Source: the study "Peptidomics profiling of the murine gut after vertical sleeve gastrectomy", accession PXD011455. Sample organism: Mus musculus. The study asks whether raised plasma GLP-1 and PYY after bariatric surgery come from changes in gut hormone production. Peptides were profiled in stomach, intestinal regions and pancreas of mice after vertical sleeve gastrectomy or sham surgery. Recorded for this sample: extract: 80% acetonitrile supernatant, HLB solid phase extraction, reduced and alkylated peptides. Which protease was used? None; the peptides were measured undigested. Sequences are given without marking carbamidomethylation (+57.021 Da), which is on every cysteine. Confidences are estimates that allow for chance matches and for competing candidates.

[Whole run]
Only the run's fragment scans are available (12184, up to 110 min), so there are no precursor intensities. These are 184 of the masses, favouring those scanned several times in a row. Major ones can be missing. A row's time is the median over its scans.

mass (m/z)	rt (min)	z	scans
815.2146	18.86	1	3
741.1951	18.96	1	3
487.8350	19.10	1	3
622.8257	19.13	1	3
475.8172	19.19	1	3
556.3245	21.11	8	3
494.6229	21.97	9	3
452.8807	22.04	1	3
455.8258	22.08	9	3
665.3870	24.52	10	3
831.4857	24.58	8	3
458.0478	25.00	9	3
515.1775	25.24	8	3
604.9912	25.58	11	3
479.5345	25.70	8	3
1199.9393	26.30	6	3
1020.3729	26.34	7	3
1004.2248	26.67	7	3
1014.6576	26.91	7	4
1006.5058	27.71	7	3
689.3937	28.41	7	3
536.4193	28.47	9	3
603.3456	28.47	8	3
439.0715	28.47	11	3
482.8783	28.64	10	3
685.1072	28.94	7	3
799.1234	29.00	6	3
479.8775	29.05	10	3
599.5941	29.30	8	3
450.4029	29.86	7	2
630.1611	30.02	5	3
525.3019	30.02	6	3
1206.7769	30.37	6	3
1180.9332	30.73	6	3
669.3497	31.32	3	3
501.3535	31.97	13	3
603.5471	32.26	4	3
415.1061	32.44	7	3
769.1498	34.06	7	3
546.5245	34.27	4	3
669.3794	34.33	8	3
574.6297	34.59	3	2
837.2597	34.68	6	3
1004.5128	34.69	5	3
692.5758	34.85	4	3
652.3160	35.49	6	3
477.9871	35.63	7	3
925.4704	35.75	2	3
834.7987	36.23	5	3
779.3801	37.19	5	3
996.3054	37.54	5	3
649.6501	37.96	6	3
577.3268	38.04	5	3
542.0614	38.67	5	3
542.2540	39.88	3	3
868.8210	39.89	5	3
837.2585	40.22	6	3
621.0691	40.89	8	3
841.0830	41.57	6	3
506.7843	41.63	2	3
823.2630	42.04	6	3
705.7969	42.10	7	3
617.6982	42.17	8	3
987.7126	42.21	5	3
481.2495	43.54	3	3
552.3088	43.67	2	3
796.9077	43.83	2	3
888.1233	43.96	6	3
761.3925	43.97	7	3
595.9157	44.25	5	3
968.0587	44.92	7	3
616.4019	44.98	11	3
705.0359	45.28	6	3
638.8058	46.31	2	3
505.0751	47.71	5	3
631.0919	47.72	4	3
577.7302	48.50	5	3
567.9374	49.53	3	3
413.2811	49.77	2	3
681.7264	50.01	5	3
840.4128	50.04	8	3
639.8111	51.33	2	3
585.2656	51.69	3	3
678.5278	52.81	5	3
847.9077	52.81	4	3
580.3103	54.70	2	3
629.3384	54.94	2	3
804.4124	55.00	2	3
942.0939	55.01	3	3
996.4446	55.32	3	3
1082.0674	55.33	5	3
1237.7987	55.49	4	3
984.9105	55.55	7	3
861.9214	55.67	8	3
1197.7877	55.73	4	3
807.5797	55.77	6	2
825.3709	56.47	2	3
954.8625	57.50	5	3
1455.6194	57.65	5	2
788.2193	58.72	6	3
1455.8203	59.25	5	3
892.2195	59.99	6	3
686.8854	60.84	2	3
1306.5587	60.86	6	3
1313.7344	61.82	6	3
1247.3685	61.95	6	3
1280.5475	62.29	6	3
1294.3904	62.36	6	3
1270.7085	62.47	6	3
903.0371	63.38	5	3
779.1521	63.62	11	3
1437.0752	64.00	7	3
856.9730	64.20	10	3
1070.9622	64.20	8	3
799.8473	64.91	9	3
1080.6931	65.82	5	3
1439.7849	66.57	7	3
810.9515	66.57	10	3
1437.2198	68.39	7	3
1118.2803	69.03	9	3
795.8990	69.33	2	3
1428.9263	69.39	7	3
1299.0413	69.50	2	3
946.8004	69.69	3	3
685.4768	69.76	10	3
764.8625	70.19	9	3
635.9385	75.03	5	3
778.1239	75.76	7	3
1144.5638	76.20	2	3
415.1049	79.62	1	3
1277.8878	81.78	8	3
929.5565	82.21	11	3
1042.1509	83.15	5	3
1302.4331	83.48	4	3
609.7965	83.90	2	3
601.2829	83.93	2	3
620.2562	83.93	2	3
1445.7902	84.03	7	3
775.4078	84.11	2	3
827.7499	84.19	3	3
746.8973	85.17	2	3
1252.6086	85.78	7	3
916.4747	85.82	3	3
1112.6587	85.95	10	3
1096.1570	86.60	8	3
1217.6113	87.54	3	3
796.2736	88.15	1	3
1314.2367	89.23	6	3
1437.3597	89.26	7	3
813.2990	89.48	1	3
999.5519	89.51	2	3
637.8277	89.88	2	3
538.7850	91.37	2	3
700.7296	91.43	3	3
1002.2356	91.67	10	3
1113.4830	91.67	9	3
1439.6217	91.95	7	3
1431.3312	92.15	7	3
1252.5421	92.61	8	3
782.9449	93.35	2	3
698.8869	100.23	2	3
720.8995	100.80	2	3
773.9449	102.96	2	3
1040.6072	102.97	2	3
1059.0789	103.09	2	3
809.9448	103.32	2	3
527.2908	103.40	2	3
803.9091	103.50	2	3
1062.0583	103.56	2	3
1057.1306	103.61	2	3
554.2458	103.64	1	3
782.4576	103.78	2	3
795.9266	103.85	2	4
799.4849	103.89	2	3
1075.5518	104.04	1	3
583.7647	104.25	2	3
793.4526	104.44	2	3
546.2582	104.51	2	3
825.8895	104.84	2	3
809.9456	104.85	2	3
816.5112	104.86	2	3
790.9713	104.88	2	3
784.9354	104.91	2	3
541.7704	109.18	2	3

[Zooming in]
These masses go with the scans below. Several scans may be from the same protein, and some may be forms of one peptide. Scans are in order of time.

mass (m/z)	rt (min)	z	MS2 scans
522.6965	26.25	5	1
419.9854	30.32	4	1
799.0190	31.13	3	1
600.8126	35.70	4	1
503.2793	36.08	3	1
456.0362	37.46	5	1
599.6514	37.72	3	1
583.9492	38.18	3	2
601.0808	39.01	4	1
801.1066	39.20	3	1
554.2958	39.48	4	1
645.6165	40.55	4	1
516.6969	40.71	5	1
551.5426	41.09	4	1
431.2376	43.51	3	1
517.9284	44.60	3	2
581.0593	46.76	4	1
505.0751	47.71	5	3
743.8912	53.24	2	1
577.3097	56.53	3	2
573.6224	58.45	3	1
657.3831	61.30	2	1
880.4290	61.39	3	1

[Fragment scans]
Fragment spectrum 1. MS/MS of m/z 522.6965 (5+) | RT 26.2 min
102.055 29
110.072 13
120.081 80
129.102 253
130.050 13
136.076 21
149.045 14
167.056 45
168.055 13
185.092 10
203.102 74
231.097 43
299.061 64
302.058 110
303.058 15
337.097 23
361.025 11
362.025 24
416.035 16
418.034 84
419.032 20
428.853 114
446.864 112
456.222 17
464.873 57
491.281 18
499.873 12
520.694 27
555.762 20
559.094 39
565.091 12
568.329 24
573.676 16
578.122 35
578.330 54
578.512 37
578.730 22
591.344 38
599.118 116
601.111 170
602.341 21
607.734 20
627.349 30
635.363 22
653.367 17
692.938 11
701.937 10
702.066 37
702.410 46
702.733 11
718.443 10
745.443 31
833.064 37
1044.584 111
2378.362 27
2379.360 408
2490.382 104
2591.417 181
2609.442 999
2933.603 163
Assignments: 102.055 imm. E; 120.081 imm. F; 130.050 y1-H2O; 203.102 a2; 231.097 b2; 491.281 y4; 573.676 y16+++; 692.938 y13-H2O++; 701.937 y13++; 702.066 y20+++; 718.443 y6; 745.443 y14++; 2379.360 y22; 2490.382 y23-H2O; 2609.442 p
Leading candidate: TEFKANAEKTSGSSIKIVKVSKKE
How sure: 90%
Source protein: ATP synthase F(1) complex subunit epsilon, mitochondrial (Atp5f1e, P56382)

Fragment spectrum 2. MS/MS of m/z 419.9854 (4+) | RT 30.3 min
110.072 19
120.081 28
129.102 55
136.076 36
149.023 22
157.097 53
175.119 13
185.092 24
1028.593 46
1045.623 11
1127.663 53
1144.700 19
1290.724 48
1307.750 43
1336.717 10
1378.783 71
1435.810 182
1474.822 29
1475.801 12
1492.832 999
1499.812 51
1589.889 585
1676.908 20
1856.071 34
Assignments: 136.076 imm. Y; 157.097 a2; 175.119 y1; 185.092 b2; 1028.593 y9-NH3; 1045.623 y9; 1127.663 y10-NH3; 1144.700 y10; 1290.724 y11-NH3; 1307.750 y11; 1378.783 y12; 1435.810 y13; 1474.822 y14-H2O; 1475.801 y14-NH3; 1492.832 y14; 1589.889 y15; 1676.908 p
Leading candidate: SPGGAYVTRSSAVRLR
How sure: 99%
Source protein: Vimentin (Vim, P20152)

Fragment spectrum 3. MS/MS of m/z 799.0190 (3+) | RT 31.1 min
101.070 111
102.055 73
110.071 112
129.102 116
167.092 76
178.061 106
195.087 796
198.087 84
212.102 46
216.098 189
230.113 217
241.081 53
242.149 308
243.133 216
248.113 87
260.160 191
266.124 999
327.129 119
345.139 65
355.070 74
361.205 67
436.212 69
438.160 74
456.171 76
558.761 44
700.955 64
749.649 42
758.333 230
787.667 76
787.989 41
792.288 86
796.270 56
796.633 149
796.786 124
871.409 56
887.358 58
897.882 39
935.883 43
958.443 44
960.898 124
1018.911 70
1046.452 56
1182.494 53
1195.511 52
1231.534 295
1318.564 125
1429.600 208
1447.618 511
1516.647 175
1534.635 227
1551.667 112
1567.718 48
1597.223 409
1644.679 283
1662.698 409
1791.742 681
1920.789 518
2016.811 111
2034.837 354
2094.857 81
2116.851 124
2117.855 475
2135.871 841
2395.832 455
Assignments: 101.070 imm. Q; 102.055 imm. E; 110.071 imm. H; 167.092 a2; 195.087 b2; 198.087 internal SQ-H2O; 212.102 internal TQ-H2O; 216.098 internal SQ; 230.113 internal TQ; 242.149 y2-H2O; 243.133 y2-NH3; 248.113 b3-H2O; 260.160 y2; 266.124 b3; 327.129 internal ESQ-H2O; 345.139 internal ESQ; 361.205 y3; 436.212 b10++; 558.761 b13++; 758.333 b9; 871.409 b10; 887.358 b19-H2O++; 958.443 b11; 960.898 b20++; 1231.534 b14; 1318.564 b15; 1429.600 b16-H2O; 1447.618 b16; 1516.647 b17-H2O; 1534.635 b17; 1644.679 b18-H2O; 1662.698 b18; 1791.742 b19; 1920.789 b20; 2016.811 b21-H2O; 2034.837 b21; 2117.855 b22-H2O; 2135.871 b22
Leading candidate: GHAPGSGGHLSSADSESQEENTQL
How sure: 99%
Source protein: 1-phosphatidylinositol 4,5-bisphosphate phosphodiesterase beta-3 (Plcb3, P51432)

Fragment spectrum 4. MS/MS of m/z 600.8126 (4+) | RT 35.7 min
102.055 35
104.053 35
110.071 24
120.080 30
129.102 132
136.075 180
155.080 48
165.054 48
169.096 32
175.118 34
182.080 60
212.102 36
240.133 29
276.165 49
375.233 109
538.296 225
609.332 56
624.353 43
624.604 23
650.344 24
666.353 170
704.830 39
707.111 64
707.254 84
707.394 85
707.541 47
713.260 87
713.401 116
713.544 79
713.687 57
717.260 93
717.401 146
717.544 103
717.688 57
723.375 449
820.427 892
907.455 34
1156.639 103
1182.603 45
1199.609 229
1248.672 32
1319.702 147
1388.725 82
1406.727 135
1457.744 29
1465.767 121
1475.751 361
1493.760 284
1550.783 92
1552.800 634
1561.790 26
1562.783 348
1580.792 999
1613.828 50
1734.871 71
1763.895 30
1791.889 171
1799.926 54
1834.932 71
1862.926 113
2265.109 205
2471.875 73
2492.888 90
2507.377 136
Assignments: 136.075 imm. Y; 155.080 internal PG; 175.118 y1; 212.102 internal PGG; 276.165 y2; 375.233 y3; 538.296 y4; 609.332 y5; 666.353 y6; 723.375 y7; 820.427 y8; 907.455 y9; 1156.639 b11; 1319.702 b12; 1388.725 b13-H2O; 1406.727 b13; 1465.767 a14; 1475.751 b14-H2O; 1493.760 b14; 1552.800 a15; 1562.783 b15-H2O; 1580.792 b15; 1734.871 b17; 1763.895 a18; 1791.889 b18; 1834.932 a19; 1862.926 b19
Leading candidate: SALRPSTSRSLYSSSPGGAYVTR
How sure: 99%
Source protein: Vimentin (Vim, P20152)

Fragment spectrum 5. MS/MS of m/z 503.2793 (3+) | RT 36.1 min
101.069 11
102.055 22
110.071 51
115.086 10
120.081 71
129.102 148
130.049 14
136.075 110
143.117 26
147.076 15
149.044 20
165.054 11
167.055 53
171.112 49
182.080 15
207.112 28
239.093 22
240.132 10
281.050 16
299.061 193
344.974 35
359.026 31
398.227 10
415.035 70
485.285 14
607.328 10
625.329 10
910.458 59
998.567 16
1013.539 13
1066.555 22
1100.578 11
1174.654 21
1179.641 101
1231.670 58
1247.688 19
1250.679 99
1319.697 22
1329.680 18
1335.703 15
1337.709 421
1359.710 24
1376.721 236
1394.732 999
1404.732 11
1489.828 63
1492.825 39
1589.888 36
Assignments: 136.075 imm. Y; 143.117 a2; 171.112 b2; 182.080 y1; 240.132 b3-H2O; 607.328 b12++; 625.329 y5; 910.458 y8; 1066.555 y9; 1179.641 y10; 1250.679 y11; 1319.697 y12-H2O; 1337.709 y12; 1376.721 y13-H2O; 1394.732 y13
Leading candidate: LGSALRPSTSRSLY
How sure: 99%
Source protein: Vimentin (Vim, P20152)

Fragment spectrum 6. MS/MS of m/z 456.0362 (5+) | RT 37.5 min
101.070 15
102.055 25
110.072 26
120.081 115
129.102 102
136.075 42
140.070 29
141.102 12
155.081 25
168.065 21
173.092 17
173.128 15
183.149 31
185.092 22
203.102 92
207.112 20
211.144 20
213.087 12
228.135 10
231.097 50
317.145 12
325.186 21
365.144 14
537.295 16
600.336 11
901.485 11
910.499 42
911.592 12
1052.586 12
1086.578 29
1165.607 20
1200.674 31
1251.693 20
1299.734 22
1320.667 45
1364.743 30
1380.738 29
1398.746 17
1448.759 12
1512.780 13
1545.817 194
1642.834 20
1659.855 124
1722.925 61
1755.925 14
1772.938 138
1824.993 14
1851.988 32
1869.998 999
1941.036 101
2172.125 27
Assignments: none made
Leading candidate: no peptide assigned

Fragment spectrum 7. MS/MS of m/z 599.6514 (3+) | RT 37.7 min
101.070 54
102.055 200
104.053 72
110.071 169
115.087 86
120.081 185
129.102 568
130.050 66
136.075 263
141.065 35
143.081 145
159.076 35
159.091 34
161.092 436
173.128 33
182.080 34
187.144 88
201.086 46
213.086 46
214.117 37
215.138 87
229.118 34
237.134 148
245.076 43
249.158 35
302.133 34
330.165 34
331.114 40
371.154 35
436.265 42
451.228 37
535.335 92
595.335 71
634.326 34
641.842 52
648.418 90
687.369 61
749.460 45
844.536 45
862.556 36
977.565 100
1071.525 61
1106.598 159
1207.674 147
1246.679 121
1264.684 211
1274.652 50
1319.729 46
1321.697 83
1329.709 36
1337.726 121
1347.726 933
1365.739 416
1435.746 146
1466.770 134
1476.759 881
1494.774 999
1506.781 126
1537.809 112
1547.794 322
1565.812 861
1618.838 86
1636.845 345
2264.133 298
Assignments: 102.055 imm. E; 110.071 imm. H; 141.065 internal TG-H2O; 143.081 y2-H2O; 159.076 internal TG; 161.092 y2; 187.144 internal LT-CO; 201.086 internal EA; 214.117 y3-H2O; 215.138 internal LT; 229.118 internal ID; 237.134 b2; 245.076 internal DE; 302.133 internal TEA; 330.165 internal TID; 436.265 b4; 535.335 b5; 595.335 b11-H2O++; 648.418 b6; 749.460 b7; 844.536 b8-H2O; 862.556 b8; 977.565 b9; 1207.674 b11; 1246.679 b12-H2O; 1264.684 b12; 1347.726 b13-H2O; 1365.739 b13; 1476.759 b14-H2O; 1494.774 b14; 1537.809 a15; 1547.794 b15-H2O; 1565.812 b15; 1618.838 b16-H2O; 1636.845 b16
Leading candidate: VHKAVLTIDETGTEAAAA
How sure: 99%
Source protein: Alpha-1-antitrypsin 1-2 (Serpina1b, P22599) (or a close relative)

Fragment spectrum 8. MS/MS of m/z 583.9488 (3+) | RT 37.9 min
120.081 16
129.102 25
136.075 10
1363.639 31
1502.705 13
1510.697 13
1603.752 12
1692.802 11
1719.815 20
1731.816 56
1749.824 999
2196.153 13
Assignments: 120.081 imm. F; 136.075 imm. Y; 1363.639 y12; 1502.705 y13-NH3; 1510.697 b13-NH3; 1603.752 y14-NH3; 1749.824 p
Leading candidate: (+42.01)-STRSVSSSSYRRMFG
How sure: 60%
Lower-ranked matches: none of these (40%)
Source protein: Vimentin (Vim, P20152), if the peptide is right

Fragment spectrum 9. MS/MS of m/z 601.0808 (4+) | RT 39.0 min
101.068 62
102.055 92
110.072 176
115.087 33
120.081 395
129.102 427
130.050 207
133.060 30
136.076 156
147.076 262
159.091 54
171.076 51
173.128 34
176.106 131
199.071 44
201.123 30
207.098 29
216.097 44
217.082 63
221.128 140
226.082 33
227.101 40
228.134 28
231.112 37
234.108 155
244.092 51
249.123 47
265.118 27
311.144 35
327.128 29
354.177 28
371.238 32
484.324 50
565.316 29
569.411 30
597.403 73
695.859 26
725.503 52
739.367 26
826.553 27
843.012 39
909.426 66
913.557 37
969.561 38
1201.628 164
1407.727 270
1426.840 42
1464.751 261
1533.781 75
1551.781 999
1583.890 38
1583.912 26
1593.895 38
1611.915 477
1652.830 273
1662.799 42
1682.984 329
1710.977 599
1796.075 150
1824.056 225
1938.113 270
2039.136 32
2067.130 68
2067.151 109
Assignments: 102.055 imm. E; 130.050 y1-NH3; 147.076 y1; 216.097 y2-H2O; 217.082 y2-NH3; 234.108 y2; 371.238 b3; 484.324 b4; 569.411 a5; 597.403 b5; 725.503 b6; 826.553 b7; 969.561 b17++; 1426.840 b12; 1583.912 a14; 1593.895 b14-H2O; 1611.915 b14; 1682.984 a15; 1710.977 b15; 1796.075 a16; 1824.056 b16; 1938.113 b17; 2067.151 b18
Leading candidate: RTLLIKTVETRDGQVINETSQ
How sure: 99%
Source protein: Vimentin (Vim, P20152)

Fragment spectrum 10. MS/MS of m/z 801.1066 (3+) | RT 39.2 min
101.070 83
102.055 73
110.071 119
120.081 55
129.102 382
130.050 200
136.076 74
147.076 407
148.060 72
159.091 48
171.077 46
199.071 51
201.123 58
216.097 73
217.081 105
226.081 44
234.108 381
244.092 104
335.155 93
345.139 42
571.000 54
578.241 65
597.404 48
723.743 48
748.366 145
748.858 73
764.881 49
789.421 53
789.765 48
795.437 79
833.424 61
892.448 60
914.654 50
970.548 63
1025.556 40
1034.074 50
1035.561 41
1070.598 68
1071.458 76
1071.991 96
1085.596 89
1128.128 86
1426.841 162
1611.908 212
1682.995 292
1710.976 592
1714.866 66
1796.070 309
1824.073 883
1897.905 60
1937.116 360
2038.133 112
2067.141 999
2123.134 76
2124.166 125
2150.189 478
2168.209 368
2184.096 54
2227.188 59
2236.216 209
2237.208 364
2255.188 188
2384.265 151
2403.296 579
The same neutral mass as scan 9, at another charge and at about the same time. Recurring here: scan 9's b5, b12, b14, b15, b16, b18, y1 and y2.
Assignments: 101.070 imm. Q; 102.055 imm. E; 130.050 y1-NH3; 147.076 y1; 201.123 internal TV; 216.097 y2-H2O; 217.081 y2-NH3; 226.081 internal NE-H2O; 234.108 y2; 244.092 internal NE; 335.155 y3; 345.139 internal NET; 578.241 y5; 597.404 b5; 795.437 p-NH3+++; 1025.556 b18-NH3++; 1034.074 b18++; 1128.128 b20++; 1426.841 b12; 1611.908 b14; 1682.995 a15; 1710.976 b15; 1796.070 a16; 1824.073 b16; 2067.141 b18; 2150.189 b19-H2O; 2168.209 b19; 2227.188 y20-H2O; 2237.208 b20-H2O
Leading candidate: RTLLIKTVETRDGQVINETSQ
How sure: 90%
Source protein: Vimentin (Vim, P20152)

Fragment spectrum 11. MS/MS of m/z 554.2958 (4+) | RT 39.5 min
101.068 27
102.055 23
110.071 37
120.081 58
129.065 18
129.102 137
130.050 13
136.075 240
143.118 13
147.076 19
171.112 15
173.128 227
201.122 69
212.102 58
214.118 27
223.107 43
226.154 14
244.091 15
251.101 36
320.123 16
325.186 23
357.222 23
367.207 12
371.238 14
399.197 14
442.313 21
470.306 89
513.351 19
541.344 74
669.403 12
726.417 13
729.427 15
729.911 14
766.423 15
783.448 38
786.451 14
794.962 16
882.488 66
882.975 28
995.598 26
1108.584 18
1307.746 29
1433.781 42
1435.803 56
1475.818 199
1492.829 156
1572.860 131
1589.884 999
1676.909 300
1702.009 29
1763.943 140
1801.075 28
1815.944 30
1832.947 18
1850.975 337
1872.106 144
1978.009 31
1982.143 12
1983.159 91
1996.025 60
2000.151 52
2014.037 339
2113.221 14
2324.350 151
Against scan 2, the neutral mass is about 537.24 Da heavier. Shared peaks include scan 2's y11, y13, y14 and y15.
Assignments: 129.065 internal GA; 136.075 imm. Y; 143.118 internal AV-CO; 171.112 internal AV; 173.128 a2; 201.122 b2; 212.102 internal PGG; 223.107 internal YS-CO; 251.101 internal YS; 357.222 internal VTR; 1307.746 y11; 1435.803 y13; 1492.829 y14; 1572.860 y15-NH3; 1589.884 y15; 1676.909 y16; 1763.943 y17; 1850.975 y18; 1996.025 y19-H2O; 2014.037 y19
Leading candidate: SLYSSSPGGAYVTRSSAVRLR
How sure: 90%
Source protein: Vimentin (Vim, P20152)

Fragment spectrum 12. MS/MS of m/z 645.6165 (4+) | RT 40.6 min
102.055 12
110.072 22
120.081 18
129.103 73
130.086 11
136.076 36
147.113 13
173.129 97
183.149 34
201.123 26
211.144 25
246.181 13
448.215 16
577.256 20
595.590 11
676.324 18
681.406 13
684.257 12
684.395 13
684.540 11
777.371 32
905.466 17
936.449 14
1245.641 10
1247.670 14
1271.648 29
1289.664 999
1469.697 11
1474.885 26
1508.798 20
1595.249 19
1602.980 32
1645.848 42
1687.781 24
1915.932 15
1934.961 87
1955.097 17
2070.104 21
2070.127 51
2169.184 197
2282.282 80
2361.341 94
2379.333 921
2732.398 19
Assignments: 102.055 imm. E; 110.072 imm. H; 173.129 a2; 183.149 internal LP-CO; 201.123 b2; 211.144 internal LP; 448.215 y4; 577.256 y5; 595.590 y21++++; 676.324 y6; 777.371 y7; 905.466 y8; 1955.097 y17; 2070.127 y18; 2169.184 y19; 2282.282 y20; 2379.333 y21
Leading candidate: SLPLVDTHSKRTLLIKTVETRDG
How sure: 90%
Source protein: Vimentin (Vim, P20152)

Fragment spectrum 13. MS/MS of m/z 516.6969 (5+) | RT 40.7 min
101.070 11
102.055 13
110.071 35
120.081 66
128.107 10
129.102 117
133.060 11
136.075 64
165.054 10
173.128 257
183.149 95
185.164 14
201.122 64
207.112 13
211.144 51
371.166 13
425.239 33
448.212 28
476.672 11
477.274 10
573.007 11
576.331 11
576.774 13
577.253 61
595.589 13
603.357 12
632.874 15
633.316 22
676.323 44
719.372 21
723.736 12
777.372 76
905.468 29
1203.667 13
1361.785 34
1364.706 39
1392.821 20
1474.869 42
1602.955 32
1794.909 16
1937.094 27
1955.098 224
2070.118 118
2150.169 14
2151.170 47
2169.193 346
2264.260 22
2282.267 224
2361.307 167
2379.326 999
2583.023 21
The same neutral mass as scan 12, in a different charge state and at about the same time. The peaks in common include scan 12's y6, y7, y8, y17, y18, y19, y20 and y21.
Assignments: 102.055 imm. E; 110.071 imm. H; 173.128 a2; 183.149 internal LP-CO; 201.122 b2; 211.144 internal LP; 425.239 internal PLVD; 448.212 y4; 476.672 y21^5; 573.007 y15+++; 577.253 y5; 676.323 y6; 723.736 y19+++; 777.372 y7; 905.468 y8; 1937.094 y17-H2O; 1955.098 y17; 2070.118 y18; 2151.170 y19-H2O; 2169.193 y19; 2264.260 y20-H2O; 2282.267 y20; 2361.307 y21-H2O; 2379.326 y21
Leading candidate: SLPLVDTHSKRTLLIKTVETRDG
How sure: 99%
Source protein: Vimentin (Vim, P20152)

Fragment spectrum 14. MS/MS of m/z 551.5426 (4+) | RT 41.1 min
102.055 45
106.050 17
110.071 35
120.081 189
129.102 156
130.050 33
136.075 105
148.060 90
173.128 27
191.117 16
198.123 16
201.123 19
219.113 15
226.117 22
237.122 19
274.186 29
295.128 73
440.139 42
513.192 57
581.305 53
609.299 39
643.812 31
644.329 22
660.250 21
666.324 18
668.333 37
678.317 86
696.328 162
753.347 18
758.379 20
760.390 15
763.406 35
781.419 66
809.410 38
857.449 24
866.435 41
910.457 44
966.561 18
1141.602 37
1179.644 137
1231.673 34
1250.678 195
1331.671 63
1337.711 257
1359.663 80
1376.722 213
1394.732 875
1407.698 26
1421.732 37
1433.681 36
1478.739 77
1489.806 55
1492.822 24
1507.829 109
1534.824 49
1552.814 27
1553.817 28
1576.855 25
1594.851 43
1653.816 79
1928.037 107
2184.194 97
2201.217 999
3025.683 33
Compared with scan 5, the neutral mass is about 695.33 Da heavier. Shared peaks include scan 5's y8, y10, y11, y12 and y13. Shifted by that mass: that scan's b2 to 866.435 (b8 here).
Assignments: 136.075 imm. Y; 173.128 internal SL-CO; 201.123 internal SL; 581.305 a5; 609.299 b5; 668.333 a6; 678.317 b6-H2O; 696.328 b6; 781.419 a7; 809.410 b7; 866.435 b8; 910.457 y8; 1179.644 y10; 1250.678 y11; 1337.711 y12; 1376.722 y13-H2O; 1394.732 y13; 1489.806 y14-H2O; 1507.829 y14; 1594.851 y15
Leading candidate: STRTYSLGSALRPSTSRSLY
How sure: 90%
Source protein: Vimentin (Vim, P20152)

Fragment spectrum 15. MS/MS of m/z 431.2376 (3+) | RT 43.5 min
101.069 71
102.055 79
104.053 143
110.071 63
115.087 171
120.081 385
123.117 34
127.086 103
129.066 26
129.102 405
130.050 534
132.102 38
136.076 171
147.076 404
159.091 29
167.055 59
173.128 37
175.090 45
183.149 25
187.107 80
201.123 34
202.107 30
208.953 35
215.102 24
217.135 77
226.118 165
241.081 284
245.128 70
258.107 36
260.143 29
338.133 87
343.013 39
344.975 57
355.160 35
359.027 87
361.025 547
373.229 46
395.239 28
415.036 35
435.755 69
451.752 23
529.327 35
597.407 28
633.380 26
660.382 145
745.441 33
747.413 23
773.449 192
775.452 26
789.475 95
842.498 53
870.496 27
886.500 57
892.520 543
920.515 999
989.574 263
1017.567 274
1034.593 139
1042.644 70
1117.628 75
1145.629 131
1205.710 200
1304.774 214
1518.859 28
Assignments: 104.053 imm. M; 120.081 imm. F; 129.066 y1-H2O; 130.050 y1-NH3; 147.076 y1; 258.107 y2-NH3; 260.143 b2; 355.160 y3-NH3; 373.229 b3; 451.752 b7-H2O++; 529.327 b4; 773.449 b6; 892.520 a7; 920.515 b7; 989.574 a8; 1017.567 b8; 1117.628 a9; 1145.629 b9
Leading candidate: MKIRPFFPQQ
How sure: 98%
Source protein: Fibrinogen beta chain (Fgb, Q8K0E8)

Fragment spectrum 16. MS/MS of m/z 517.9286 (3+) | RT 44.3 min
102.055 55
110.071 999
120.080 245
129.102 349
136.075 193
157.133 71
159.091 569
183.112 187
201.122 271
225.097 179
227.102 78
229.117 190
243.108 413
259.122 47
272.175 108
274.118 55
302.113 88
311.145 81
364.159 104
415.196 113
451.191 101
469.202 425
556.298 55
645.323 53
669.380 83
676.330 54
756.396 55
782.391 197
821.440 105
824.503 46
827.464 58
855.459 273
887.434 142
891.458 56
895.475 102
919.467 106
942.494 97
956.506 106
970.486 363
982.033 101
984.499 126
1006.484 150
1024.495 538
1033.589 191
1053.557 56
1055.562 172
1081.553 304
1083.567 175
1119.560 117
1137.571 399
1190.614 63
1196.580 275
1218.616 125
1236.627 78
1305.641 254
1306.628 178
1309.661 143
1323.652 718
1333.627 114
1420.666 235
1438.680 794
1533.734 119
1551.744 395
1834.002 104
Assignments: 102.055 imm. E; 110.071 imm. H; 136.075 imm. Y; 159.091 imm. W; 201.122 a2; 225.097 y2-H2O; 227.102 internal PE; 229.117 b2; 243.108 y2; 274.118 internal DW-CO; 302.113 internal DW; 364.159 internal PEH; 415.196 b3; 451.191 y4-H2O; 469.202 y4; 556.298 internal HRYV; 821.440 b6; 887.434 y7; 956.506 a7; 984.499 b7; 1006.484 y8-H2O; 1024.495 y8; 1083.567 b8; 1119.560 y9-H2O; 1137.571 y9; 1305.641 y10-H2O; 1306.628 y10-NH3; 1309.661 b10; 1323.652 y10; 1420.666 y11-H2O; 1438.680 y11
Leading candidate: LDWIHRYVPEHS
How sure: 99%
Source protein: Tryptase beta-2 (Tpsb2, P21845)

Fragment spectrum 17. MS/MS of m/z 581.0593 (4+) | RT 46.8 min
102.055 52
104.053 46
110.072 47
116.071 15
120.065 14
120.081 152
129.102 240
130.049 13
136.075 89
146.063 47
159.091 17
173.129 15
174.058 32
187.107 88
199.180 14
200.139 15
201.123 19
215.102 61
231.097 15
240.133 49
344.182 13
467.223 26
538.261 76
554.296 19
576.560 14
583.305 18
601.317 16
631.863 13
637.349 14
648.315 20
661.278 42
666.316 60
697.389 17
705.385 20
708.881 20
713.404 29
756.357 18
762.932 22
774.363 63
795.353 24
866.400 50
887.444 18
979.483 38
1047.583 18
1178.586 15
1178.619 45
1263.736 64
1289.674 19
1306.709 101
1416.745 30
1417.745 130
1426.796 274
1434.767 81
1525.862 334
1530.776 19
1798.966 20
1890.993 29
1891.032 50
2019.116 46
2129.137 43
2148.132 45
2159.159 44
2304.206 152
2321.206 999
Assignments: 102.055 imm. E; 104.053 imm. M; 136.075 imm. Y; 146.063 a1; 174.058 b1; 344.182 internal TEL; 467.223 y3; 538.261 y4; 554.296 y9++; 576.560 p-H2O++++; 648.315 y5-H2O; 661.278 b5; 666.316 y5; 708.881 y12-H2O++; 756.357 b6-H2O; 774.363 b6; 795.353 y6; 866.400 y7; 887.444 b7; 979.483 y8; 1178.619 y10; 1289.674 y11-NH3; 1306.709 y11; 1416.745 y12-H2O; 1417.745 y12-NH3; 1434.767 y12; 1891.032 y16; 2019.116 y17; 2148.132 y18; 2321.206 p
Leading candidate: (+42.01)-MEKTELIQKAKLAEQAERY
How sure: 99%
Source protein: 14-3-3 protein theta (Ywhaq, P68254)

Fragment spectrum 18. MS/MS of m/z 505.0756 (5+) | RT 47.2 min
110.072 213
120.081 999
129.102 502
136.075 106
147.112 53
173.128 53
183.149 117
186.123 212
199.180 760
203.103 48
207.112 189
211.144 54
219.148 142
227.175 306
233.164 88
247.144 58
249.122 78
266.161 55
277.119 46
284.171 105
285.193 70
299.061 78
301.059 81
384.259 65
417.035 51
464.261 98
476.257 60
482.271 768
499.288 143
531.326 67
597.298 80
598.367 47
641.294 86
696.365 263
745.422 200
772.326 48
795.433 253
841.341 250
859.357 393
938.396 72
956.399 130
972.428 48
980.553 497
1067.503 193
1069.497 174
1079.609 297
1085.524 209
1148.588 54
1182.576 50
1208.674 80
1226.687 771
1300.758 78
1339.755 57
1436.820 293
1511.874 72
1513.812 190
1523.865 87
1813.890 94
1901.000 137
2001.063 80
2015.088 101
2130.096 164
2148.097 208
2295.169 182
Assignments: 110.072 imm. H; 120.081 imm. F; 129.102 y1-H2O; 147.112 y1; 183.149 internal PI-CO; 186.123 internal GK; 199.180 a2; 211.144 internal PI; 219.148 internal FV-CO; 227.175 b2; 247.144 internal FV; 249.122 internal FE-CO; 266.161 y2-H2O; 277.119 internal FE; 284.171 y2; 285.193 internal VGK; 384.259 internal VGKV; 464.261 y4-H2O; 482.271 y4; 597.298 y5; 696.365 y6; 795.433 y7; 980.553 y9; 1067.503 b9-H2O; 1079.609 y10; 1085.524 b9; 1182.576 b10; 1208.674 y11-H2O; 1226.687 y11; 1436.820 y13; 1523.865 y14; 2001.063 y18-H2O; 2130.096 y19-H2O; 2148.097 y19; 2295.169 y20
Leading candidate: IIFEEHTQSPIFVGKVVDPTHK
How sure: 99%
Source protein: Alpha-1-antitrypsin 1-2 (Serpina1b, P22599) (or a close relative)

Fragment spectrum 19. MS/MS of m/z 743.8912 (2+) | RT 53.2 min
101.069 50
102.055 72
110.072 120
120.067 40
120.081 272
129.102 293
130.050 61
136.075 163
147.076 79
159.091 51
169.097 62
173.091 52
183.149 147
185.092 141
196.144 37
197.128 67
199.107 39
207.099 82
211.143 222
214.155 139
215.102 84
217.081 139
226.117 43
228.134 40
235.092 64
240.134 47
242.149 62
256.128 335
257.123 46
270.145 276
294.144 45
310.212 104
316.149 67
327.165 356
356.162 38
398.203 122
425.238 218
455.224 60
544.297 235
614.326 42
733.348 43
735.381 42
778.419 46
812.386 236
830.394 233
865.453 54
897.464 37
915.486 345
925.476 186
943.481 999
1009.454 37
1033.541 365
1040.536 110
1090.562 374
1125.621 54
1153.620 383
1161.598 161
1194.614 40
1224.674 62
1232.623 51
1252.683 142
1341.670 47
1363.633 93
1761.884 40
Assignments: 102.055 y1-H2O; 120.067 y1; 217.081 y2-H2O; 235.092 y2; 310.212 internal PLV; 316.149 y3-H2O; 425.238 internal PLVD; 544.297 y5; 614.326 b5; 735.381 p-NH3++; 812.386 b7-H2O; 830.394 b7; 915.486 a8; 925.476 b8-H2O; 943.481 b8; 1040.536 b9; 1125.621 a10; 1153.620 b10; 1252.683 b11
Leading candidate: RETNLESLPLVDT
How sure: 99%
Source protein: Vimentin (Vim, P20152)

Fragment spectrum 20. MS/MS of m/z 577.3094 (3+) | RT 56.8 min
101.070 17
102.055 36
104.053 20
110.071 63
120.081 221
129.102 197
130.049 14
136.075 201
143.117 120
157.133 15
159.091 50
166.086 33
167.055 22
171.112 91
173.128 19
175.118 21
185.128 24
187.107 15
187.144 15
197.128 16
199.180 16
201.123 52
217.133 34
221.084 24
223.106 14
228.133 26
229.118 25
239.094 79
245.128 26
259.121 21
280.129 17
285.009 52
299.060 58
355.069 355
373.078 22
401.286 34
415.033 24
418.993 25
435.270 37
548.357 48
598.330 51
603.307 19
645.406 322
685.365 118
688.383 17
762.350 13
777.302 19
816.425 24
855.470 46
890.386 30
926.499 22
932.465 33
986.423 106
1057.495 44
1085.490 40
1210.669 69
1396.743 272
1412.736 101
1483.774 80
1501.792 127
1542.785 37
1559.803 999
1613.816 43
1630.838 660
Assignments: 101.070 imm. Q; 120.081 imm. F; 136.075 imm. Y; 143.117 a2; 159.091 imm. W; 166.086 y1; 171.112 b2; 173.128 internal LS-CO; 201.123 internal LS; 435.270 y3; 598.330 y4; 685.365 y5; 855.470 y7; 926.499 y8; 932.465 b8; 1210.669 y10; 1396.743 y11; 1542.785 y12-NH3; 1559.803 y12; 1613.816 y13-NH3; 1630.838 y13
Leading candidate: VAYWRQAGLSYIRF
How sure: 99%
Source protein: ATP synthase F(1) complex subunit epsilon, mitochondrial (Atp5f1e, P56382)

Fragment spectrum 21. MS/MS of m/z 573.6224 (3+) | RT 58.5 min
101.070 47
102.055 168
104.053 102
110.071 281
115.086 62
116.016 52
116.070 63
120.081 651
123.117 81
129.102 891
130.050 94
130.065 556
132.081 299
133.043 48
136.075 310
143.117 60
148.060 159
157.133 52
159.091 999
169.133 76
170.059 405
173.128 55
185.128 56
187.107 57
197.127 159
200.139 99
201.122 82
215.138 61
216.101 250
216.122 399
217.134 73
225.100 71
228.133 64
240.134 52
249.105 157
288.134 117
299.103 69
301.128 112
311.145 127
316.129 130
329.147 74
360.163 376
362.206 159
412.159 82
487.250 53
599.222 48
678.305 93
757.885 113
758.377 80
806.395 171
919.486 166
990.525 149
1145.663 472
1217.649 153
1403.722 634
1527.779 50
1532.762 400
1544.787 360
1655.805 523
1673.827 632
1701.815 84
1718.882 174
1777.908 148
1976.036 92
Assignments: 102.055 imm. E; 130.050 y1-H2O; 148.060 y1; 159.091 imm. W; 249.105 y2; 288.134 a2; 316.129 b2; 487.250 y8-NH3++; 599.222 b4-NH3; 678.305 y5; 757.885 y12-H2O++; 758.377 y12-NH3++; 806.395 y6; 919.486 y7; 990.525 y8; 1217.649 y10; 1403.722 y11; 1532.762 y12
Leading candidate: WEWNLAIKKDWTE
How sure: 99%
Source protein: Rho GDP-dissociation inhibitor 2 (Arhgdib, Q61599)

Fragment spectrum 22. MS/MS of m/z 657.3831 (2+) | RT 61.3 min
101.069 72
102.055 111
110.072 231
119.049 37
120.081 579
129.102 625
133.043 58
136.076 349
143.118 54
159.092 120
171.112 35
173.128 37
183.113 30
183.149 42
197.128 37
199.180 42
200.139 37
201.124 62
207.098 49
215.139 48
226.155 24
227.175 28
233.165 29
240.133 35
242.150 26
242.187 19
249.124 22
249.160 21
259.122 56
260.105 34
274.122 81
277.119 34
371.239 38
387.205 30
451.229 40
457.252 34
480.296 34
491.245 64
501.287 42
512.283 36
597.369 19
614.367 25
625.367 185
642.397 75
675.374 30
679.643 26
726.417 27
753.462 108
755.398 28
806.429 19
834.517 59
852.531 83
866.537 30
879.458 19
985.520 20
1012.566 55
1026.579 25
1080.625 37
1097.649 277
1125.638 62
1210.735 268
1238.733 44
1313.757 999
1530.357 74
Assignments: 102.055 imm. E; 133.043 imm. C(cam); 171.112 y2-H2O; 512.283 b4; 597.369 a5; 625.367 b5; 753.462 b6; 834.517 b7-H2O; 852.531 b7; 1012.566 b8; 1097.649 a9; 1125.638 b9; 1210.735 a10; 1238.733 b10; 1313.757 p
Leading candidate: (+42.01)-ALRELKVCLLG
How sure: 45%
Lower-ranked matches: (+42.01)-AIRELKVCLLG (45%)
I/L variants: identical fragment masses.
Source protein: Ras-related protein Rab-31 (Rab31, Q921E2) (or a close relative)

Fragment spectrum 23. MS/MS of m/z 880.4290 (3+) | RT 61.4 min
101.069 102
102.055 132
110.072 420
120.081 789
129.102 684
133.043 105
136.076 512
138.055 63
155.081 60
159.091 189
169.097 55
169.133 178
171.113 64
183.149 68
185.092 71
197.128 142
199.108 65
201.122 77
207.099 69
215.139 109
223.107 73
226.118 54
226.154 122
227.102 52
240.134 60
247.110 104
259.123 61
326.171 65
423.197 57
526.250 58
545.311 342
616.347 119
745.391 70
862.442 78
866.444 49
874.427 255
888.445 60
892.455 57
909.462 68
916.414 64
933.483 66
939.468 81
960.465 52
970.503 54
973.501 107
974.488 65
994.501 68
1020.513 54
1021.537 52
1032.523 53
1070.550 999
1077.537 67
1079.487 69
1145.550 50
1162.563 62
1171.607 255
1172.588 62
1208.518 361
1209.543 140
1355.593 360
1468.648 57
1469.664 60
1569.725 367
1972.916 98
Assignments: 102.055 imm. E; 120.081 imm. F; 136.076 imm. Y; 155.081 internal GP; 169.097 internal AP; 169.133 internal PV-CO; 171.113 internal TP-CO; 197.128 internal PV; 199.108 internal TP; 215.139 internal LT; 223.107 a2; 226.154 internal PK; 227.102 internal PE; 326.171 internal PVE; 526.250 internal PVEEA; 545.311 y5; 616.347 y6; 745.391 y7; 862.442 y15++; 874.427 y8; 916.414 b8; 973.501 y9; 1070.550 y10; 1079.487 b9; 1171.607 y11; 1208.518 b10; 1355.593 b11; 1468.648 b12; 1569.725 b13
Leading candidate: SYGPRPEEYEFLTPVEEAPKGML
How sure: 99%
Source protein: Rho GDP-dissociation inhibitor 2 (Arhgdib, Q61599)

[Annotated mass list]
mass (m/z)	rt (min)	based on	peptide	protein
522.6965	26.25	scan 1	TEFKANAEKTSGSSIKIVKVSKKE	Atp5f1e
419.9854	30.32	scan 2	SPGGAYVTRSSAVRLR	Vim
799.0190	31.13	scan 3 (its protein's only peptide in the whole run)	GHAPGSGGHLSSADSESQEENTQL	Plcb3 (rests on one peptide)
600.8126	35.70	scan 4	SALRPSTSRSLYSSSPGGAYVTR	Vim
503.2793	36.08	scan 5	LGSALRPSTSRSLY	Vim
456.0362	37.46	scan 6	unknown	-
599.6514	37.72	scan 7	VHKAVLTIDETGTEAAAA	Serpina1b (or a close relative)
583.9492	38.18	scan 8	(+42.01)-STRSVSSSSYRRMFG (uncertain)	Vim, if the peptide is right
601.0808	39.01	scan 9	RTLLIKTVETRDGQVINETSQ	Vim
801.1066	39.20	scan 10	RTLLIKTVETRDGQVINETSQ	Vim
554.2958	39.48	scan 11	SLYSSSPGGAYVTRSSAVRLR	Vim
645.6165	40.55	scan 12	SLPLVDTHSKRTLLIKTVETRDG	Vim
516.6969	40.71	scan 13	SLPLVDTHSKRTLLIKTVETRDG	Vim
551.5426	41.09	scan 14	STRTYSLGSALRPSTSRSLY	Vim
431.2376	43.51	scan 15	MKIRPFFPQQ	Fgb
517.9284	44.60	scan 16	LDWIHRYVPEHS	Tpsb2
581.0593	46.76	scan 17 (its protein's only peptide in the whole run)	(+42.01)-MEKTELIQKAKLAEQAERY	Ywhaq (rests on one peptide)
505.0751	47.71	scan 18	IIFEEHTQSPIFVGKVVDPTHK	Serpina1b (or a close relative)
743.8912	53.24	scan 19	RETNLESLPLVDT	Vim
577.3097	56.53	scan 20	VAYWRQAGLSYIRF	Atp5f1e
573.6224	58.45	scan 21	WEWNLAIKKDWTE	Arhgdib
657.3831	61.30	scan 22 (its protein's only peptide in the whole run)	(+42.01)-ALRELKVCLLG (I or L uncertain)	Rab31 (or a close relative) (rests on one peptide)
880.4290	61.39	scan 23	SYGPRPEEYEFLTPVEEAPKGML	Arhgdib

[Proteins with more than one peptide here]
- Scans 1 and 20: 2 peptides of ATP synthase F(1) complex subunit epsilon, mitochondrial (Atp5f1e, P56382). These scans cover residues 2-15 and 29-52 of its 52 residues.
- Scans 2, 4, 5, 9, 10, 11, 12, 13, 14 and 19: 8 peptides of Vimentin (Vim, P20152). These scans cover residues 34-71 and 424-460 of its 466 residues. Scan 8 may belong here too.
- Scans 7 and 18: 2 peptides of Alpha-1-antitrypsin 1-2 (Serpina1b, P22599). These scans cover residues 352-369 and 392-413 of its 413 residues. Each could also come from a close relative.
- Scans 21 and 23: 2 peptides of Rho GDP-dissociation inhibitor 2 (Arhgdib, Q61599). These scans cover residues 144-166 and 188-200 of its 200 residues.